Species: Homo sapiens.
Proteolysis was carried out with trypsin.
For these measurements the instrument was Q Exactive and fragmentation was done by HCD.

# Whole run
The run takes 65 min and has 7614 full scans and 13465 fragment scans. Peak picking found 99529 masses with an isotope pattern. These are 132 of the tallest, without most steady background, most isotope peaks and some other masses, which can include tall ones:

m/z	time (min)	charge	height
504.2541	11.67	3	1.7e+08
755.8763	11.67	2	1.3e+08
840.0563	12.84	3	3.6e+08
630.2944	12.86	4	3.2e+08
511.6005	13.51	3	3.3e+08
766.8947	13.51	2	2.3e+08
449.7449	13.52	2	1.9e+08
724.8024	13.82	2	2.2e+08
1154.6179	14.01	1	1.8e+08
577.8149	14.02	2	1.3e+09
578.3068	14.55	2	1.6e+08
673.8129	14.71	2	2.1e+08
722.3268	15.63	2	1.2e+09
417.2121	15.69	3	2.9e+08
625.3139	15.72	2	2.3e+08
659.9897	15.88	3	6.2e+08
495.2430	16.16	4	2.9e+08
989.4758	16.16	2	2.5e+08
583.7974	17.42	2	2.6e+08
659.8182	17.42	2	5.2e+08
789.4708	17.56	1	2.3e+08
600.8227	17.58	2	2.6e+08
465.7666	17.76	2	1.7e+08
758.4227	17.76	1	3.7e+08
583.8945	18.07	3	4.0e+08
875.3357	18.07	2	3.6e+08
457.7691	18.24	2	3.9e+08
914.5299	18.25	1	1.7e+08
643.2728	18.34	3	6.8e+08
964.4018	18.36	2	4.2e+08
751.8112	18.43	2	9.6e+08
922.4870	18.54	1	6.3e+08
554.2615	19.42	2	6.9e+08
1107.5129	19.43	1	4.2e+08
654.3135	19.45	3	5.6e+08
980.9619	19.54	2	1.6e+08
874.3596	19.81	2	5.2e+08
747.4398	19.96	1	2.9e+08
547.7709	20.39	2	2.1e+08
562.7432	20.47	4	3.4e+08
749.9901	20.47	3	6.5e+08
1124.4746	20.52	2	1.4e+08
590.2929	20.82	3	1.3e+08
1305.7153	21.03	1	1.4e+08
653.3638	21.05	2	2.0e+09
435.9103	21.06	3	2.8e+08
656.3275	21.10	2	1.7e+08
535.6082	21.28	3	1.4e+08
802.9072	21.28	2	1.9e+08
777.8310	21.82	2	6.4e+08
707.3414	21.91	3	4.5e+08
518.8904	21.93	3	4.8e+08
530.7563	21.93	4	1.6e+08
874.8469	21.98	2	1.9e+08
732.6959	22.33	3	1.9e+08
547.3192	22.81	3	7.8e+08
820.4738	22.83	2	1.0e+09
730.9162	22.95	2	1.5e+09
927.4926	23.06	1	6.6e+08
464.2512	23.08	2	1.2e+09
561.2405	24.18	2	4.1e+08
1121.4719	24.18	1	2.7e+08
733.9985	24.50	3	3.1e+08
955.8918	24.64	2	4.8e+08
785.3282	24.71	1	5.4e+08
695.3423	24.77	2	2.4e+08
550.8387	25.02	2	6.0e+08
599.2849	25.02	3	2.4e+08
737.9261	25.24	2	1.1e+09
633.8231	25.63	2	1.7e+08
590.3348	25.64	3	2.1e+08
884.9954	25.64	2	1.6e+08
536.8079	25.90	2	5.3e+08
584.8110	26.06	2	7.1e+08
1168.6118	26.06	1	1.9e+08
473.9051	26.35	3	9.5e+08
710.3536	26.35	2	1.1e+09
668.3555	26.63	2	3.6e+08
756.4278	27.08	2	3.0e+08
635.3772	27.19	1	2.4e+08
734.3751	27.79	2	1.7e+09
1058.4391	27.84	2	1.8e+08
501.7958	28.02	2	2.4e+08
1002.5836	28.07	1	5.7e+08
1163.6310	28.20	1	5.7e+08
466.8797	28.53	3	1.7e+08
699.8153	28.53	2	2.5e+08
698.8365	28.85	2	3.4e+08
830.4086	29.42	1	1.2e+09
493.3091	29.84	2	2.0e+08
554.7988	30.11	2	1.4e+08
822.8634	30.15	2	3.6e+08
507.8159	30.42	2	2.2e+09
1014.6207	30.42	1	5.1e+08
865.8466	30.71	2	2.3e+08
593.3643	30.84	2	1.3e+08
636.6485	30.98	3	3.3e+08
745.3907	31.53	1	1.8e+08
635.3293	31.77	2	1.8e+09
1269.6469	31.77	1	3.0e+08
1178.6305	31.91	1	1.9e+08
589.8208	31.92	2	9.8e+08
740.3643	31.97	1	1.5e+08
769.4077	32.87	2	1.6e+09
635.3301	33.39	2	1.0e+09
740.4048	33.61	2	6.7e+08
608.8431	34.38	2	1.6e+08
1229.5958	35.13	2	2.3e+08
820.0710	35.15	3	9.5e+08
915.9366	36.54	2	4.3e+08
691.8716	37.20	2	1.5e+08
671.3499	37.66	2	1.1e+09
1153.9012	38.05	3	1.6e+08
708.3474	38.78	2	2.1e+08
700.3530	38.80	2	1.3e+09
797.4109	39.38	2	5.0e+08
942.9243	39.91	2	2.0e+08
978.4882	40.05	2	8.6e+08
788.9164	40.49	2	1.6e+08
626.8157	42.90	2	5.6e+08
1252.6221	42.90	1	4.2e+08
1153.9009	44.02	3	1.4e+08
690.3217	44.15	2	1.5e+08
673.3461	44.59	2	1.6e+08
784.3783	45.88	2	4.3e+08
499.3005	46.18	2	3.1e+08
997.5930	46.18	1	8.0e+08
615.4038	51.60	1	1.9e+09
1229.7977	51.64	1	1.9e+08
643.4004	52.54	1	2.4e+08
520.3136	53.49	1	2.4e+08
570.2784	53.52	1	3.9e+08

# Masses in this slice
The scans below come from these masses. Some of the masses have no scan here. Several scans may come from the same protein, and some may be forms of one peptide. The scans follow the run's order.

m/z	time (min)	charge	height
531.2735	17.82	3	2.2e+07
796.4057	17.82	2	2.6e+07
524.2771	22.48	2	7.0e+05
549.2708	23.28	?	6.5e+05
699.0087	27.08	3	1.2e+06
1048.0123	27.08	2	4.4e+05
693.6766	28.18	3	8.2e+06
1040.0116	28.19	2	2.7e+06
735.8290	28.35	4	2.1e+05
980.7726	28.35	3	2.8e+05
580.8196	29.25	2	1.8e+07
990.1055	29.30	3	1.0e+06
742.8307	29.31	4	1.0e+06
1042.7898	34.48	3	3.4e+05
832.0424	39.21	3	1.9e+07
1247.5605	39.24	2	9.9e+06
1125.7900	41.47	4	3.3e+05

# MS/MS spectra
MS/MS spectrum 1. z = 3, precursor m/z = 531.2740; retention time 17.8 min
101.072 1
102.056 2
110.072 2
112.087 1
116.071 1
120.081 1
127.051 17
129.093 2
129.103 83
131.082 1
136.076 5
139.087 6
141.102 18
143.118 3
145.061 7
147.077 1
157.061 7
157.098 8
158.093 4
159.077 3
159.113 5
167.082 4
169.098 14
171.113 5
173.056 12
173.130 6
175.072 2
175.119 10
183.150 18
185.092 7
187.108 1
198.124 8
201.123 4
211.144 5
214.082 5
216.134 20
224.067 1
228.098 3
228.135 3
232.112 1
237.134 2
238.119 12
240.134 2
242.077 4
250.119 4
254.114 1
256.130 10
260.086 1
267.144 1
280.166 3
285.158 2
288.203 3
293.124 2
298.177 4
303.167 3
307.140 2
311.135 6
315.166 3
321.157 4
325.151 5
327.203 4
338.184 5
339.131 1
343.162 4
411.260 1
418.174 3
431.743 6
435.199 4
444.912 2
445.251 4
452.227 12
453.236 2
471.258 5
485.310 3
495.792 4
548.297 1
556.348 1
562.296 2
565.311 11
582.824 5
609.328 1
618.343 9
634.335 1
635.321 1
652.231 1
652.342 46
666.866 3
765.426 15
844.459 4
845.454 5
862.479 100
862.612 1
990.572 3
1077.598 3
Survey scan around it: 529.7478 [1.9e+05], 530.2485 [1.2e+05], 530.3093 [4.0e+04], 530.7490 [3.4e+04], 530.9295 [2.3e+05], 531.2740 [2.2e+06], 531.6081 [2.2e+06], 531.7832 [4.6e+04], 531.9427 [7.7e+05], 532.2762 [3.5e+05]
Ions assigned: y(1) +R = 175.119, y(2) +Y = 338.184, y(3) +N = 452.227, y(4) +I = 565.311, y(5) +S = 652.342, y(6) +I = 765.426, y(7) +P = 862.479, y(7) 2+ = 431.743, y(8) +K = 990.572, y(8) 2+ = 495.792, y(9) +S = 1077.598, y(10) 2+ +S = 582.824, y(11) 2+ +A = 618.343, y(12) 2+ +P = 666.866, y(12) 3+ = 444.912, b(2) +GD = 173.056, b(3) +S = 260.086, y(1)-NH3 = 158.093, y(2)-NH3 = 321.157, y(3)-NH3 = 435.199, y(5)-H2O = 634.335, y(5)-NH3 = 635.321, y(7)-H2O = 844.459, y(7)-NH3 = 845.454, b(3)-H2O = 242.077, b(4)-H2O = 339.131, a(2) = 145.061, int AS-CO = 131.082, int PA-CO = 141.102, int SS-CO = 147.077, int SS-H2O = 157.061, int SP-CO = 157.098, int AS = 159.077, int SP-H2O = 167.082, int PA = 169.098, int IS-CO = 173.130, int SS = 175.072, int PI-CO = 183.150, int SP = 185.092, int SK-H2O = 198.124, int IS = 201.123, int PI = 211.144, int SK = 216.134, int IN = 228.135, int SPA-H2O = 238.119, int SPA = 256.130, int PIS-H2O = 280.166, int SSK-H2O = 285.158, int PIS = 298.177, int SSK = 303.167, int SIN = 315.166, int SPAS = 343.162, int PISI = 411.260, int PASSK = 471.258, imm. R-NH3 = 112.087, imm. Y = 136.076
Possible identities:
#1 GDSPASSKPISINYR, 99%
From: Fibronectin (FN1, P02751)

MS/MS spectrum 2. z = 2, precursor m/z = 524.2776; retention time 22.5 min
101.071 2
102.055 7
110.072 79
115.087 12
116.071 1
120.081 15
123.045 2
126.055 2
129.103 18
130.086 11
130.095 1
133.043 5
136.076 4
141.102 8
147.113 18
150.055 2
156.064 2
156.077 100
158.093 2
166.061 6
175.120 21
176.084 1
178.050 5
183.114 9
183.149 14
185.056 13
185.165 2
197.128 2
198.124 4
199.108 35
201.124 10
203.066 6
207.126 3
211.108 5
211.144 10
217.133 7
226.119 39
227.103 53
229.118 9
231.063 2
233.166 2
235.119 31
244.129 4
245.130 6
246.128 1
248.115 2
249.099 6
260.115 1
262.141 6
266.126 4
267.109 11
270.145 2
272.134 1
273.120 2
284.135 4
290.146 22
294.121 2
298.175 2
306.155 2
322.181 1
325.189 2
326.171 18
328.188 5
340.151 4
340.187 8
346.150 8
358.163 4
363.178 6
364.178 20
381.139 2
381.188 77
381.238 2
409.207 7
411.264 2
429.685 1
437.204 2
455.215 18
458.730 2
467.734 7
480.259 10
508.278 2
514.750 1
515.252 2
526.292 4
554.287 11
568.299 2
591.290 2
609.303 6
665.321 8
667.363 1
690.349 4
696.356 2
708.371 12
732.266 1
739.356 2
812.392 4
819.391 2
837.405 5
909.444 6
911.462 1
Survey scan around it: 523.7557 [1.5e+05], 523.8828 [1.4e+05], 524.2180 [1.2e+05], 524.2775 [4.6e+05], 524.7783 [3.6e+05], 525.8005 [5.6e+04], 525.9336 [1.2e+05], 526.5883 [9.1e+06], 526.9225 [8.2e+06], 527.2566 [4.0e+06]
Ions assigned: y(1) +H = 156.077, y(2) +Q = 284.135, y(3) +P = 381.188, y(4) +V = 480.259, y(5) +E = 609.303, y(6) +V = 708.371, y(7) +E = 837.405, y(8) 2+ +P = 467.734, b(2) +LP = 211.144, b(3) +E = 340.187, b(5) +VE = 568.299, b(6) +V = 667.363, y(2)-H2O = 266.126, y(2)-NH3 = 267.109, y(3)-H2O = 363.178, y(5)-H2O = 591.290, y(6)-H2O = 690.349, y(7)-H2O = 819.391, y(8)-H2O 2+ = 458.730, b(3)-H2O = 322.181, a(2) = 183.149, int VPQ = 325.189, int PEV = 326.171, int VEV = 328.188, int EVE-H2O = 340.151, int EVE = 358.163, int PEVE = 455.215, int PEVEV = 554.287, imm. Q = 101.071, imm. E = 102.055, imm. H = 110.072
Possible identities:
#1 LPEVEVPQH, 99%
From: Nucleobindin-1 (NUCB1, Q02818)

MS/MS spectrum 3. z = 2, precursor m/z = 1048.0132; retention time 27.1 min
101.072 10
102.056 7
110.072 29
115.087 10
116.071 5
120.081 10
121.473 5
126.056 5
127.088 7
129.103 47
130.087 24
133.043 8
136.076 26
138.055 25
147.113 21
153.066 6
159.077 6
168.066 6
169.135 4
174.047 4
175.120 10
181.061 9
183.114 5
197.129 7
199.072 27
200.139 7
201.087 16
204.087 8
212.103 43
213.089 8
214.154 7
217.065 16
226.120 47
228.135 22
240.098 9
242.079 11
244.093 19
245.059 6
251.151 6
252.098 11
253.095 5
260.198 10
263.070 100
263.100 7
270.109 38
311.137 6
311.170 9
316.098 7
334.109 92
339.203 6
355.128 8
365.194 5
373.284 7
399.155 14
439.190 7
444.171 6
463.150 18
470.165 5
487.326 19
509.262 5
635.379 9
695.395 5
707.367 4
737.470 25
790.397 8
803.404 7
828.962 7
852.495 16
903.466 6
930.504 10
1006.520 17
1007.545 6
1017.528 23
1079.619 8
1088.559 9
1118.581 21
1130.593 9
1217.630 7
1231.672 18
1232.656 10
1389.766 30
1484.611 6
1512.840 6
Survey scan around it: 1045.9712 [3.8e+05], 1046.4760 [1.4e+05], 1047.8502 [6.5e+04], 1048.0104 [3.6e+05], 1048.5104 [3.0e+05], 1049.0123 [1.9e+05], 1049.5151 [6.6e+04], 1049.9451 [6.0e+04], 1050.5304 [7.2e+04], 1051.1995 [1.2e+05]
Ions assigned: y(1) +K = 147.113, y(2) +L = 260.198, y(3) +L = 373.284, y(4) +N = 487.326, y(6) +HL = 737.470, y(7) +D = 852.495, y(9) +QV = 1079.619, y(12) 2+ +PNV = 695.395, b(2) +M[+15.9949]D = 263.070, b(3) +A = 334.109, b(4) +E = 463.150, y(1)-H2O = 129.103, y(1)-NH3 = 130.087, b(2)-CH4SO = 199.072, b(2)-H2O = 245.059, b(3)-CH4SO = 270.109, b(3)-H2O = 316.098, b(4)-CH4SO = 399.155, int PNV = 311.170, int HLN = 365.194, int DAEQ = 444.171, imm. Q = 101.072, imm. E = 102.056, imm. H = 110.072
Possible identities:
#1 M[+15.9949]DAEQDPNVQVDHLNLLK, 99%
From: Nucleobindin-1 (NUCB1, Q02818)

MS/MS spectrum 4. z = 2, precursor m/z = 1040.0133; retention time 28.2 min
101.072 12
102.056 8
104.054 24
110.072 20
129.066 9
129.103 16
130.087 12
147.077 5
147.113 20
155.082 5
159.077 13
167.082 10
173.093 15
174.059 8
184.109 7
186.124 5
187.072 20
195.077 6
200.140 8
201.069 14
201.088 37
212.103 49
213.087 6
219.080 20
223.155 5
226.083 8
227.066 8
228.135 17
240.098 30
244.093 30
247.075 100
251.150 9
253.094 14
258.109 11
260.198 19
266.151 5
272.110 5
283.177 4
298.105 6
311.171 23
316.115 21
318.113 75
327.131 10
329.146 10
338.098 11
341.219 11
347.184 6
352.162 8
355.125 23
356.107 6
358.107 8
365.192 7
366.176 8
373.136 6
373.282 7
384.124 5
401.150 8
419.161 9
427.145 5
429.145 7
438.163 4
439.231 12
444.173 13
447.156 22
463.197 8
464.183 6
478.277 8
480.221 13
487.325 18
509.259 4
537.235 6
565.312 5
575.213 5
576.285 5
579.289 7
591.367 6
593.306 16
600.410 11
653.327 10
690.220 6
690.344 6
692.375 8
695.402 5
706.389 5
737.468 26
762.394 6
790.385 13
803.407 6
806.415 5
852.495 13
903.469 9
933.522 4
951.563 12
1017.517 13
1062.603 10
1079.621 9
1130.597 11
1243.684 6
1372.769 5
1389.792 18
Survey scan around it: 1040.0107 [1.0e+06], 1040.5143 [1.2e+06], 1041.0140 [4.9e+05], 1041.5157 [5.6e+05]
Against scan 3, this peptide measures about 16.00 Da lighter. The peaks in common include scan 3's y(1), y(2), y(3), y(4), y(6), y(7), y(9) and y(12) 2+. Moved by the same mass: scan 3's b(2) to 247.075, b(3) to 318.113, b(4) to 447.156.
Ions assigned: y(1) +K = 147.113, y(2) +L = 260.198, y(3) +L = 373.282, y(4) +N = 487.325, y(5) +L = 600.410, y(6) +H = 737.468, y(7) +D = 852.495, y(8) +V = 951.563, y(9) +Q = 1079.621, y(12) +PNV = 1389.792, y(12) 2+ = 695.402, b(2) +MD = 247.075, b(3) +A = 318.113, b(4) +E = 447.156, b(5) +Q = 575.213, y(1)-H2O = 129.103, y(1)-NH3 = 130.087, y(9)-NH3 = 1062.603, y(12)-NH3 = 1372.769, b(4)-H2O = 429.145, a(2) = 219.080, a(4) = 419.161, int DAE-H2O = 298.105, int PNV = 311.171, int DAE = 316.115, int DPN = 327.131, int AEQ = 329.146, int LNL = 341.219, int VDH = 352.162, int EQD-H2O = 355.125, int HLN = 365.192, int DHL = 366.176, int EQD = 373.136, int PNVQ = 439.231, int DAEQ = 444.173, int HLNL = 478.277, int QVDH = 480.221, int PNVQVD = 653.327, imm. Q = 101.072, imm. E = 102.056, imm. M = 104.054, imm. H = 110.072
Possible identities:
#1 MDAEQDPNVQVDHLNLLK, 99%
From: Nucleobindin-1 (NUCB1, Q02818)

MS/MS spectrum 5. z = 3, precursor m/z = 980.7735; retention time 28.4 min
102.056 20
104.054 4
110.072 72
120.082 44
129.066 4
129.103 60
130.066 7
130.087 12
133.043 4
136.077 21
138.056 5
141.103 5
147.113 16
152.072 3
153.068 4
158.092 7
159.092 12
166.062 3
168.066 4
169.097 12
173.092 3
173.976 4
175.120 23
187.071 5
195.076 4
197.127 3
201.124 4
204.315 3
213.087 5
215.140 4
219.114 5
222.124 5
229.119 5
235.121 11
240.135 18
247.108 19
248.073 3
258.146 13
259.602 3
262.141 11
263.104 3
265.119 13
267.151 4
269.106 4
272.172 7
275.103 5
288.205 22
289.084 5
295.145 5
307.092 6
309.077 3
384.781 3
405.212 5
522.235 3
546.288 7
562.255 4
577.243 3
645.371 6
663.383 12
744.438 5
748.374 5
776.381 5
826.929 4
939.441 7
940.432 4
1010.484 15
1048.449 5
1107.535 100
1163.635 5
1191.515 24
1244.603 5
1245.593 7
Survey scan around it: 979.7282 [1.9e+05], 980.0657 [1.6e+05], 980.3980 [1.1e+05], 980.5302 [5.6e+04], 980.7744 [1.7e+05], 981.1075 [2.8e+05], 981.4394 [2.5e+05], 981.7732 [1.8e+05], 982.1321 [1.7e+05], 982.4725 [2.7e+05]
Ions assigned: y(1) +R = 175.120, y(2) +L = 288.205, y(4) +EE = 546.288, y(6) +TE = 776.381, y(7) +Y = 939.441, y(8) +A = 1010.484, y(9) +P = 1107.535, y(10) +H = 1244.603, b(2) +KE = 258.146, b(3) +F = 405.212, y(1)-NH3 = 158.092, b(2)-H2O = 240.135, int PA-CO = 141.103, int PA = 169.097, int GE = 187.071, int TV = 201.124, int VE = 229.119, int HP = 235.121, int YT-H2O = 247.108, int YT = 265.119, int MH = 269.106, int PAYTE = 562.255, imm. E = 102.056, imm. M = 104.054, imm. H = 110.072, imm. F = 120.082, imm. Y = 136.077, imm. W = 159.092
Possible identities:
#1 KEFGDTGEGWETVEMHPAYTEEELR, 90%
From: Nucleobindin-1 (NUCB1, Q02818)

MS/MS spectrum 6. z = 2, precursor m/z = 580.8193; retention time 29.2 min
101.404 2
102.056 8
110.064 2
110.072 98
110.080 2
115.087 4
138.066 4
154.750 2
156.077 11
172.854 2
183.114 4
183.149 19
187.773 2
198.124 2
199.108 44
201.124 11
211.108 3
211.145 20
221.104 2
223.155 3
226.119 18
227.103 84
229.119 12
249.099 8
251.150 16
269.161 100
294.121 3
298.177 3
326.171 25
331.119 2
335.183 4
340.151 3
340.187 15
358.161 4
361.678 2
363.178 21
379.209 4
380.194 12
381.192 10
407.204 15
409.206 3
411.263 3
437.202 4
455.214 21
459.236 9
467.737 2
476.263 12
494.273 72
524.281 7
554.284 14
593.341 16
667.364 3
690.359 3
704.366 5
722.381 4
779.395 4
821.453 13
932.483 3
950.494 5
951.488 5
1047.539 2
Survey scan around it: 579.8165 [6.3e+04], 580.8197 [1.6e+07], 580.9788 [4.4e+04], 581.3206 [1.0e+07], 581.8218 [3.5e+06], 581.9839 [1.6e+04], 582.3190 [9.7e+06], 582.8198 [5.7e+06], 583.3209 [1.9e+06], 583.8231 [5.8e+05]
Compared with scan 2, the neutral mass is about 113.08 Da heavier. The peaks in common include scan 2's b(2), b(3) and b(6). Shifted by that mass: that scan's y(1) to 269.161 (y(2) here), y(3) to 494.273 (y(4) here), y(4) to 593.341 (y(5) here), y(5) to 722.381 (y(6) here), y(6) to 821.453 (y(7) here).
Ions assigned: y(2) +HL = 269.161, y(4) +PQ = 494.273, y(5) +V = 593.341, y(6) +E = 722.381, y(7) +V = 821.453, y(8) +E = 950.494, y(9) +P = 1047.539, y(9) 2+ = 524.281, b(2) +LP = 211.145, b(3) +E = 340.187, b(6) +VEV = 667.364, y(2)-H2O = 251.150, y(3)-H2O = 379.209, y(3)-NH3 = 380.194, y(4)-H2O = 476.263, y(6)-H2O = 704.366, y(8)-H2O = 932.483, a(2) = 183.149, int PQ-CO = 198.124, int PE-CO = 199.108, int EV-CO = 201.124, int EV-H2O = 211.108, int PQ = 226.119, int PE = 227.103, int EV = 229.119, int PEV = 326.171, int EVE-H2O = 340.151, int EVE = 358.161, int PQH = 363.178, int PEVE = 455.214, int PEVEV = 554.284, imm. E = 102.056, imm. H = 110.072
Possible identities:
#1 LPEVEVPQHL, 99%
From: Nucleobindin-1 (NUCB1, Q02818)

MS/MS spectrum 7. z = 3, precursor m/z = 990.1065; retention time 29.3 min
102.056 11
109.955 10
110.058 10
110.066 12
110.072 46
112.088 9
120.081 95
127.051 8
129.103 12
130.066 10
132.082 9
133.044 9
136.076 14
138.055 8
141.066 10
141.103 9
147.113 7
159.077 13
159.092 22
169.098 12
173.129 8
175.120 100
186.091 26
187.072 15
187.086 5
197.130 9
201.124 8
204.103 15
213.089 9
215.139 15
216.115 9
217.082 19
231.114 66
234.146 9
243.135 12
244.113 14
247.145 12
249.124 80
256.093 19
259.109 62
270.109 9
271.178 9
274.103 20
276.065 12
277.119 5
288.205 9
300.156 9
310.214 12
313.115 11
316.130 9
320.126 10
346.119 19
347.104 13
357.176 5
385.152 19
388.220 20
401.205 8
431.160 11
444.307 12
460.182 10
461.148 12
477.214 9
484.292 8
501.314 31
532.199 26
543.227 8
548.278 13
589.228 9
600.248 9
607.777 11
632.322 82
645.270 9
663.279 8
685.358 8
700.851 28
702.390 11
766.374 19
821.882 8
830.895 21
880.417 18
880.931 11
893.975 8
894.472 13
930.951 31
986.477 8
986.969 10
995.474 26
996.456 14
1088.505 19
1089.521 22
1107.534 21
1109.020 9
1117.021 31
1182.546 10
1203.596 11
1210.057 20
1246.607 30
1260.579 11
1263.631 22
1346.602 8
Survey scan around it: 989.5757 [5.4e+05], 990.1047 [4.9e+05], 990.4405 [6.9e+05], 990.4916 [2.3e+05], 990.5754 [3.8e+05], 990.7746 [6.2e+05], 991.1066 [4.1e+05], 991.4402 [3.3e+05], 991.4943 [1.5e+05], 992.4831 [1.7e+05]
Ions assigned: y(1) +R = 175.120, y(3) +LR = 444.307, y(5) +EE = 702.390, y(8) 2+ +YTE = 548.278, y(10) +PA = 1263.631, y(10) 2+ = 632.322, y(11) 2+ +H = 700.851, y(12) 2+ +M = 766.374, y(13) 2+ +E = 830.895, y(15) 2+ +TV = 930.951, y(16) 2+ +E = 995.474, y(17) 2+ +W = 1088.505, y(18) 2+ +G = 1117.021, y(20) 2+ +GE = 1210.057, y(21) 2+ +T = 1260.579, y(23) 2+ +GD = 1346.602, b(2) +EF = 277.119, y(5)-NH3 = 685.358, y(10)-NH3 = 1246.607, y(13)-H2O 2+ = 821.882, y(16)-H2O 2+ = 986.477, y(16)-NH3 2+ = 986.969, b(2)-H2O = 259.109, b(3)-H2O = 316.130, b(4)-H2O = 431.160, b(5)-H2O = 532.199, b(6)-H2O = 589.228, a(1) = 102.056, a(2) = 249.124, int TG-H2O = 141.066, int PA-CO = 141.103, int TG = 159.077, int PA = 169.098, int TV-CO = 173.129, int GE = 187.072, int TV = 201.124, int EL-CO = 215.139, int DT = 217.082, int EL = 243.135, int GDT-H2O = 256.093, int GDT = 274.103, int FGD = 320.126, imm. H = 110.072, imm. R-NH3 = 112.088, imm. F = 120.081, imm. Y = 136.076, imm. W = 159.092
Possible identities:
#1 EFGDTGEGWETVEMHPAYTEEELRR, 99%
From: Nucleobindin-1 (NUCB1, Q02818)

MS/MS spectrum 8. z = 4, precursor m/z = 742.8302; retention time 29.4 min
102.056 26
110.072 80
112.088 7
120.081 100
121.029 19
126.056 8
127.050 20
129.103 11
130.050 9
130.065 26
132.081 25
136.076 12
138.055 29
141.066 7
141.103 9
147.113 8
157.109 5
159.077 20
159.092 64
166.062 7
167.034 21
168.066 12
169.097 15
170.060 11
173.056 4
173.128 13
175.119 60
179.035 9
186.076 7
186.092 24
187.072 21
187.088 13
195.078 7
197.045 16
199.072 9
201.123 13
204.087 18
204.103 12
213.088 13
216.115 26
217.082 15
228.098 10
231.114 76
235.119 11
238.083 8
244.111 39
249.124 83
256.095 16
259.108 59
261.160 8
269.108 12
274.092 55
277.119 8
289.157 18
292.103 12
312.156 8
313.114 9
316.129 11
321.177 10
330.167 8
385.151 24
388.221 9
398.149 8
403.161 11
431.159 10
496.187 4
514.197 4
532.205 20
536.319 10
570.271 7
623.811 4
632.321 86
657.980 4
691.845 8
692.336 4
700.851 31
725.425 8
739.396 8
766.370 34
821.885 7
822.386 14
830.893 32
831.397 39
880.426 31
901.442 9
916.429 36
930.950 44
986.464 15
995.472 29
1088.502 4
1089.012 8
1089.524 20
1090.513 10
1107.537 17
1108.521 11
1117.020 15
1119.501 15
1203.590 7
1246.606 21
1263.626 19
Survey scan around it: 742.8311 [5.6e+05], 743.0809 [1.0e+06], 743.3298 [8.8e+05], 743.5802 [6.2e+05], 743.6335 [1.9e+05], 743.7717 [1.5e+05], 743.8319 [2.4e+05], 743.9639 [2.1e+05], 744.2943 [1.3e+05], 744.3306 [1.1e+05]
Same neutral mass as scan 7, in a different charge state and at about the same time. Shared peaks include that scan's y(10) 2+, y(11) 2+, y(12) 2+, y(13) 2+, y(15) 2+, y(16) 2+, y(17) 2+ and y(18) 2+.
Ions assigned: y(1) +R = 175.119, y(10) = 1263.626, y(10) 2+ = 632.321, y(11) 2+ +H = 700.851, y(12) 2+ +M = 766.370, y(13) 2+ +E = 830.893, y(14) 2+ +V = 880.426, y(15) 2+ +T = 930.950, y(16) 2+ +E = 995.472, y(17) 2+ +W = 1088.502, y(18) 2+ +G = 1117.020, b(2) +EF = 277.119, y(1)-H2O = 157.109, y(10)-NH3 = 1246.606, y(10)-NH3 2+ = 623.811, y(11)-H2O 2+ = 691.845, y(11)-NH3 2+ = 692.336, y(13)-H2O 2+ = 821.885, y(13)-NH3 2+ = 822.386, y(16)-H2O 2+ = 986.464, b(2)-H2O = 259.108, b(3)-H2O = 316.129, b(4)-H2O = 431.159, b(5)-H2O = 532.205, a(1) = 102.056, a(2) = 249.124, int TG-H2O = 141.066, int PA-CO = 141.103, int TG = 159.077, int PA = 169.097, int GD = 173.056, int TV-CO = 173.128, int GE = 187.072, int DT-H2O = 199.072, int TV = 201.123, int GW-CO = 216.115, int DT = 217.082, int HP = 235.119, int GW = 244.111, int MH = 269.108, int ETV-H2O = 312.156, int ETV = 330.167, int EMH = 398.149, imm. H = 110.072, imm. R-NH3 = 112.088, imm. F = 120.081, imm. Y = 136.076, imm. W = 159.092, y(13) 2+ 13C = 831.397, y(17) 2+ 13C = 1089.012
Possible identities:
#1 EFGDTGEGWETVEMHPAYTEEELRR, 90%
From: Nucleobindin-1 (NUCB1, Q02818)

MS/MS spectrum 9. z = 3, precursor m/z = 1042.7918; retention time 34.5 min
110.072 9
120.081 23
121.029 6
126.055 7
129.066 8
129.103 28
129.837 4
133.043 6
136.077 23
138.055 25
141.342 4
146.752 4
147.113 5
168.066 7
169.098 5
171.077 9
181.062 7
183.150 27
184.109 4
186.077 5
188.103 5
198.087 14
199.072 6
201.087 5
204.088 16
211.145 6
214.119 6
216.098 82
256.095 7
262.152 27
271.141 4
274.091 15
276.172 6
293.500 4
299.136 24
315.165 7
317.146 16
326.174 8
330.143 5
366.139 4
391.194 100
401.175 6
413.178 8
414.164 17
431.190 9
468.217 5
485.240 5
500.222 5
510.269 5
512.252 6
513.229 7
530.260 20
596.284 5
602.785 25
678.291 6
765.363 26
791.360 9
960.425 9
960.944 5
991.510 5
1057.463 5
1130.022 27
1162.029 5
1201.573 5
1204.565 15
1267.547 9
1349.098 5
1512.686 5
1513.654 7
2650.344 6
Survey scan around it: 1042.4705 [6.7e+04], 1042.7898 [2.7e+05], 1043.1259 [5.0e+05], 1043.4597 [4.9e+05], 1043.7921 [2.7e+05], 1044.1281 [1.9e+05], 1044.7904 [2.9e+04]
Ions assigned: y(3) +SRE = 391.194, y(6) +RED = 791.360, y(10) = 1204.565, y(10) 2+ = 602.785, y(13) 2+ +PLD = 765.363, y(19) 2+ = 1162.029, b(2) +TN = 216.098, b(3) +T = 317.146, b(4) +N = 431.190, b(5) +V = 530.260, y(13)-NH3 = 1512.686, y(19)-CH4SO 2+ = 1130.022, b(2)-H2O = 198.087, b(2)-NH3 = 199.072, b(3)-H2O = 299.136, b(4)-H2O = 413.178, b(4)-NH3 = 414.164, b(5)-H2O = 512.252, b(5)-NH3 = 513.229, a(2) = 188.103, int PI-CO = 183.150, int PI = 211.145, int NV = 214.119, int TNV = 315.165, int PLD = 326.174, int NTN = 330.143, int C[+57.0215]PIE = 500.222, imm. F = 120.081, imm. C(cam) = 133.043
Possible identities:
#1 TNTNVNC[+57.0215]PIEC[+57.0215]FM[+15.9949]PLDVQADREDSRE, 90%
From: Fibronectin (FN1, P02751)

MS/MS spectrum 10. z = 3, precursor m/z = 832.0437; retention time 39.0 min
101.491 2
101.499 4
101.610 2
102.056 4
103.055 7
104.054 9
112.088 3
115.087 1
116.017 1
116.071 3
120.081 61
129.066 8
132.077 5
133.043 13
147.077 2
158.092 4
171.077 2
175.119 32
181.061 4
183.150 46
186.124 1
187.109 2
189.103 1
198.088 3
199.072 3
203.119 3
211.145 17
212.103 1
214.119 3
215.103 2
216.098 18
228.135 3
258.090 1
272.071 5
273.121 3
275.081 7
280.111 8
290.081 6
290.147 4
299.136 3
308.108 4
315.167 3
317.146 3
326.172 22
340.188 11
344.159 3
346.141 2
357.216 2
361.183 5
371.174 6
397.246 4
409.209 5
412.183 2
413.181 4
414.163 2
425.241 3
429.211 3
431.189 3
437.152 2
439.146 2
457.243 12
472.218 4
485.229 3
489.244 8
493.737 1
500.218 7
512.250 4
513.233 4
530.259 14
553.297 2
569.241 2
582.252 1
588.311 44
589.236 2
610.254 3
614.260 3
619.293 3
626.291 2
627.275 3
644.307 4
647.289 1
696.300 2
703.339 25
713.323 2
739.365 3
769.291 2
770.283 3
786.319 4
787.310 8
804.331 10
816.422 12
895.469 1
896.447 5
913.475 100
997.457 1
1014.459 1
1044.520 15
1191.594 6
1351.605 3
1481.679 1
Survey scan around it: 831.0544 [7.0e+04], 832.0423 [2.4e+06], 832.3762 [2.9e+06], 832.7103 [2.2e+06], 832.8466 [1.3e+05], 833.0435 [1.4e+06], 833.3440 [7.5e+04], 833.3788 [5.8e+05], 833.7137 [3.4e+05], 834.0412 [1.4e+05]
Compared with scan 9, this peptide measures about 632.24 Da lighter. Recurring here: scan 9's b(2), b(3), b(4) and b(5).
Ions assigned: y(1) +R = 175.119, y(2) +D = 290.147, y(3) +A = 361.183, y(4) +Q = 489.244, y(5) +V = 588.311, y(6) +D = 703.339, y(7) +L = 816.422, y(8) +P = 913.475, y(8) 2+ = 457.243, y(9) +M = 1044.520, y(10) +F = 1191.594, y(11) +C[+57.0215] = 1351.605, b(2) +TN = 216.098, b(3) +T = 317.146, b(4) +N = 431.189, b(5) +V = 530.259, b(6) +N = 644.307, b(7) +C[+57.0215] = 804.331, y(1)-NH3 = 158.092, y(2)-NH3 = 273.121, y(3)-NH3 = 344.159, y(4)-NH3 = 472.218, y(8)-H2O = 895.469, y(8)-NH3 = 896.447, b(2)-H2O = 198.088, b(2)-NH3 = 199.072, b(3)-H2O = 299.136, b(4)-H2O = 413.181, b(4)-NH3 = 414.163, b(5)-H2O = 512.250, b(5)-NH3 = 513.233, b(6)-H2O = 626.291, b(6)-NH3 = 627.275, b(7)-H2O = 786.319, b(7)-NH3 = 787.310, int PI-CO = 183.150, int NV-CO = 186.124, int DV-CO = 187.109, int PI = 211.145, int NV = 214.119, int DV = 215.103, int VQ = 228.135, int C[+57.0215]P = 258.090, int EC[+57.0215]-H2O = 272.071, int NC[+57.0215] = 275.081, int C[+57.0215]F-CO = 280.111, int EC[+57.0215] = 290.081, int C[+57.0215]F = 308.108, int TNV = 315.167, int PLD = 326.172, int PIE = 340.188, int C[+57.0215]PI = 371.174, int PLDV = 425.241, int NTNV = 429.211, int EC[+57.0215]F = 437.152, int C[+57.0215]FM = 439.146, int C[+57.0215]PIE = 500.218, int PLDVQ = 553.297, int PIEC[+57.0215]F = 647.289, imm. E = 102.056, imm. M = 104.054, imm. R-NH3 = 112.088, imm. F = 120.081, imm. C(cam) = 133.043
Possible identities:
#1 TNTNVNC[+57.0215]PIEC[+57.0215]FMPLDVQADR, 99%
From: Fibronectin (FN1, P02751)

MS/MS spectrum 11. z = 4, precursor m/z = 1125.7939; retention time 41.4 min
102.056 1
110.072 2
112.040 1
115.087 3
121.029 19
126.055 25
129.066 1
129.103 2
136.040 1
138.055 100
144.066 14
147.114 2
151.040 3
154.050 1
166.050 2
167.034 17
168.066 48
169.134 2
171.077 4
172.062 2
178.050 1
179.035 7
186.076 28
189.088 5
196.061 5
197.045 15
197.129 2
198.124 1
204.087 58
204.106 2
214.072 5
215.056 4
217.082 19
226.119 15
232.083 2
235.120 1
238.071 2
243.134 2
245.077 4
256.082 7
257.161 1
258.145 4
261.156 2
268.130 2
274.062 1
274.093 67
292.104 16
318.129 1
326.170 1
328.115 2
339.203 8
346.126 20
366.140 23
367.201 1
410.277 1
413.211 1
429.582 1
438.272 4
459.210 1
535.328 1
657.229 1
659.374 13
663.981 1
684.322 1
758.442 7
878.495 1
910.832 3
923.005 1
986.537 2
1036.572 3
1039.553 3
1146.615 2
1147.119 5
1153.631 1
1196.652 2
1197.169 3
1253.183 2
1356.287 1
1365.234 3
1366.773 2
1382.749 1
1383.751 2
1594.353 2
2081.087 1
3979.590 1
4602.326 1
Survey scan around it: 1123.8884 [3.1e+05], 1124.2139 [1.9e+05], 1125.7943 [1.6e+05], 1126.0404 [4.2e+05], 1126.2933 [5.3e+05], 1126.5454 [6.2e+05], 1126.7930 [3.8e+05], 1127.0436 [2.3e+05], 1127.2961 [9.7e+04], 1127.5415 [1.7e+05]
Ions assigned: nothing assigned
Possible identities: no peptide assigned

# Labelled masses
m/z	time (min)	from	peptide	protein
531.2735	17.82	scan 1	GDSPASSKPISINYR	FN1
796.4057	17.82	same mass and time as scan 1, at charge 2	GDSPASSKPISINYR	FN1
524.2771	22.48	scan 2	LPEVEVPQH	NUCB1
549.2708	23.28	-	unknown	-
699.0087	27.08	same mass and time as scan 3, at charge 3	M[+15.9949]DAEQDPNVQVDHLNLLK	NUCB1
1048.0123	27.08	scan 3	M[+15.9949]DAEQDPNVQVDHLNLLK	NUCB1
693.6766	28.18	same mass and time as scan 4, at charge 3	MDAEQDPNVQVDHLNLLK	NUCB1
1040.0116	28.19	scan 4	MDAEQDPNVQVDHLNLLK	NUCB1
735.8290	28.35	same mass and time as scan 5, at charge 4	KEFGDTGEGWETVEMHPAYTEEELR	NUCB1
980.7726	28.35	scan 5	KEFGDTGEGWETVEMHPAYTEEELR	NUCB1
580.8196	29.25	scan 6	LPEVEVPQHL	NUCB1
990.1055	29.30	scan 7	EFGDTGEGWETVEMHPAYTEEELRR	NUCB1
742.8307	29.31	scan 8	EFGDTGEGWETVEMHPAYTEEELRR	NUCB1
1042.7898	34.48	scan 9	TNTNVNC[+57.0215]PIEC[+57.0215]FM[+15.9949]PLDVQADREDSRE	FN1
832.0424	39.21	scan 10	TNTNVNC[+57.0215]PIEC[+57.0215]FMPLDVQADR	FN1
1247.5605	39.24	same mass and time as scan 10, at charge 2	TNTNVNC[+57.0215]PIEC[+57.0215]FMPLDVQADR	FN1
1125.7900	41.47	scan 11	unknown	-

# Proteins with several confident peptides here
- Scans 1, 9 and 10: 3 peptides of Fibronectin (FN1, P02751). These scans cover residues 1616-1630 and 2452-2477 of its 2477 residues.
- Scans 2, 3, 4, 5, 6, 7 and 8: 5 peptides of Nucleobindin-1 (NUCB1, Q02818). These scans cover residues 119-136, 324-349 and 452-461 of its 461 residues.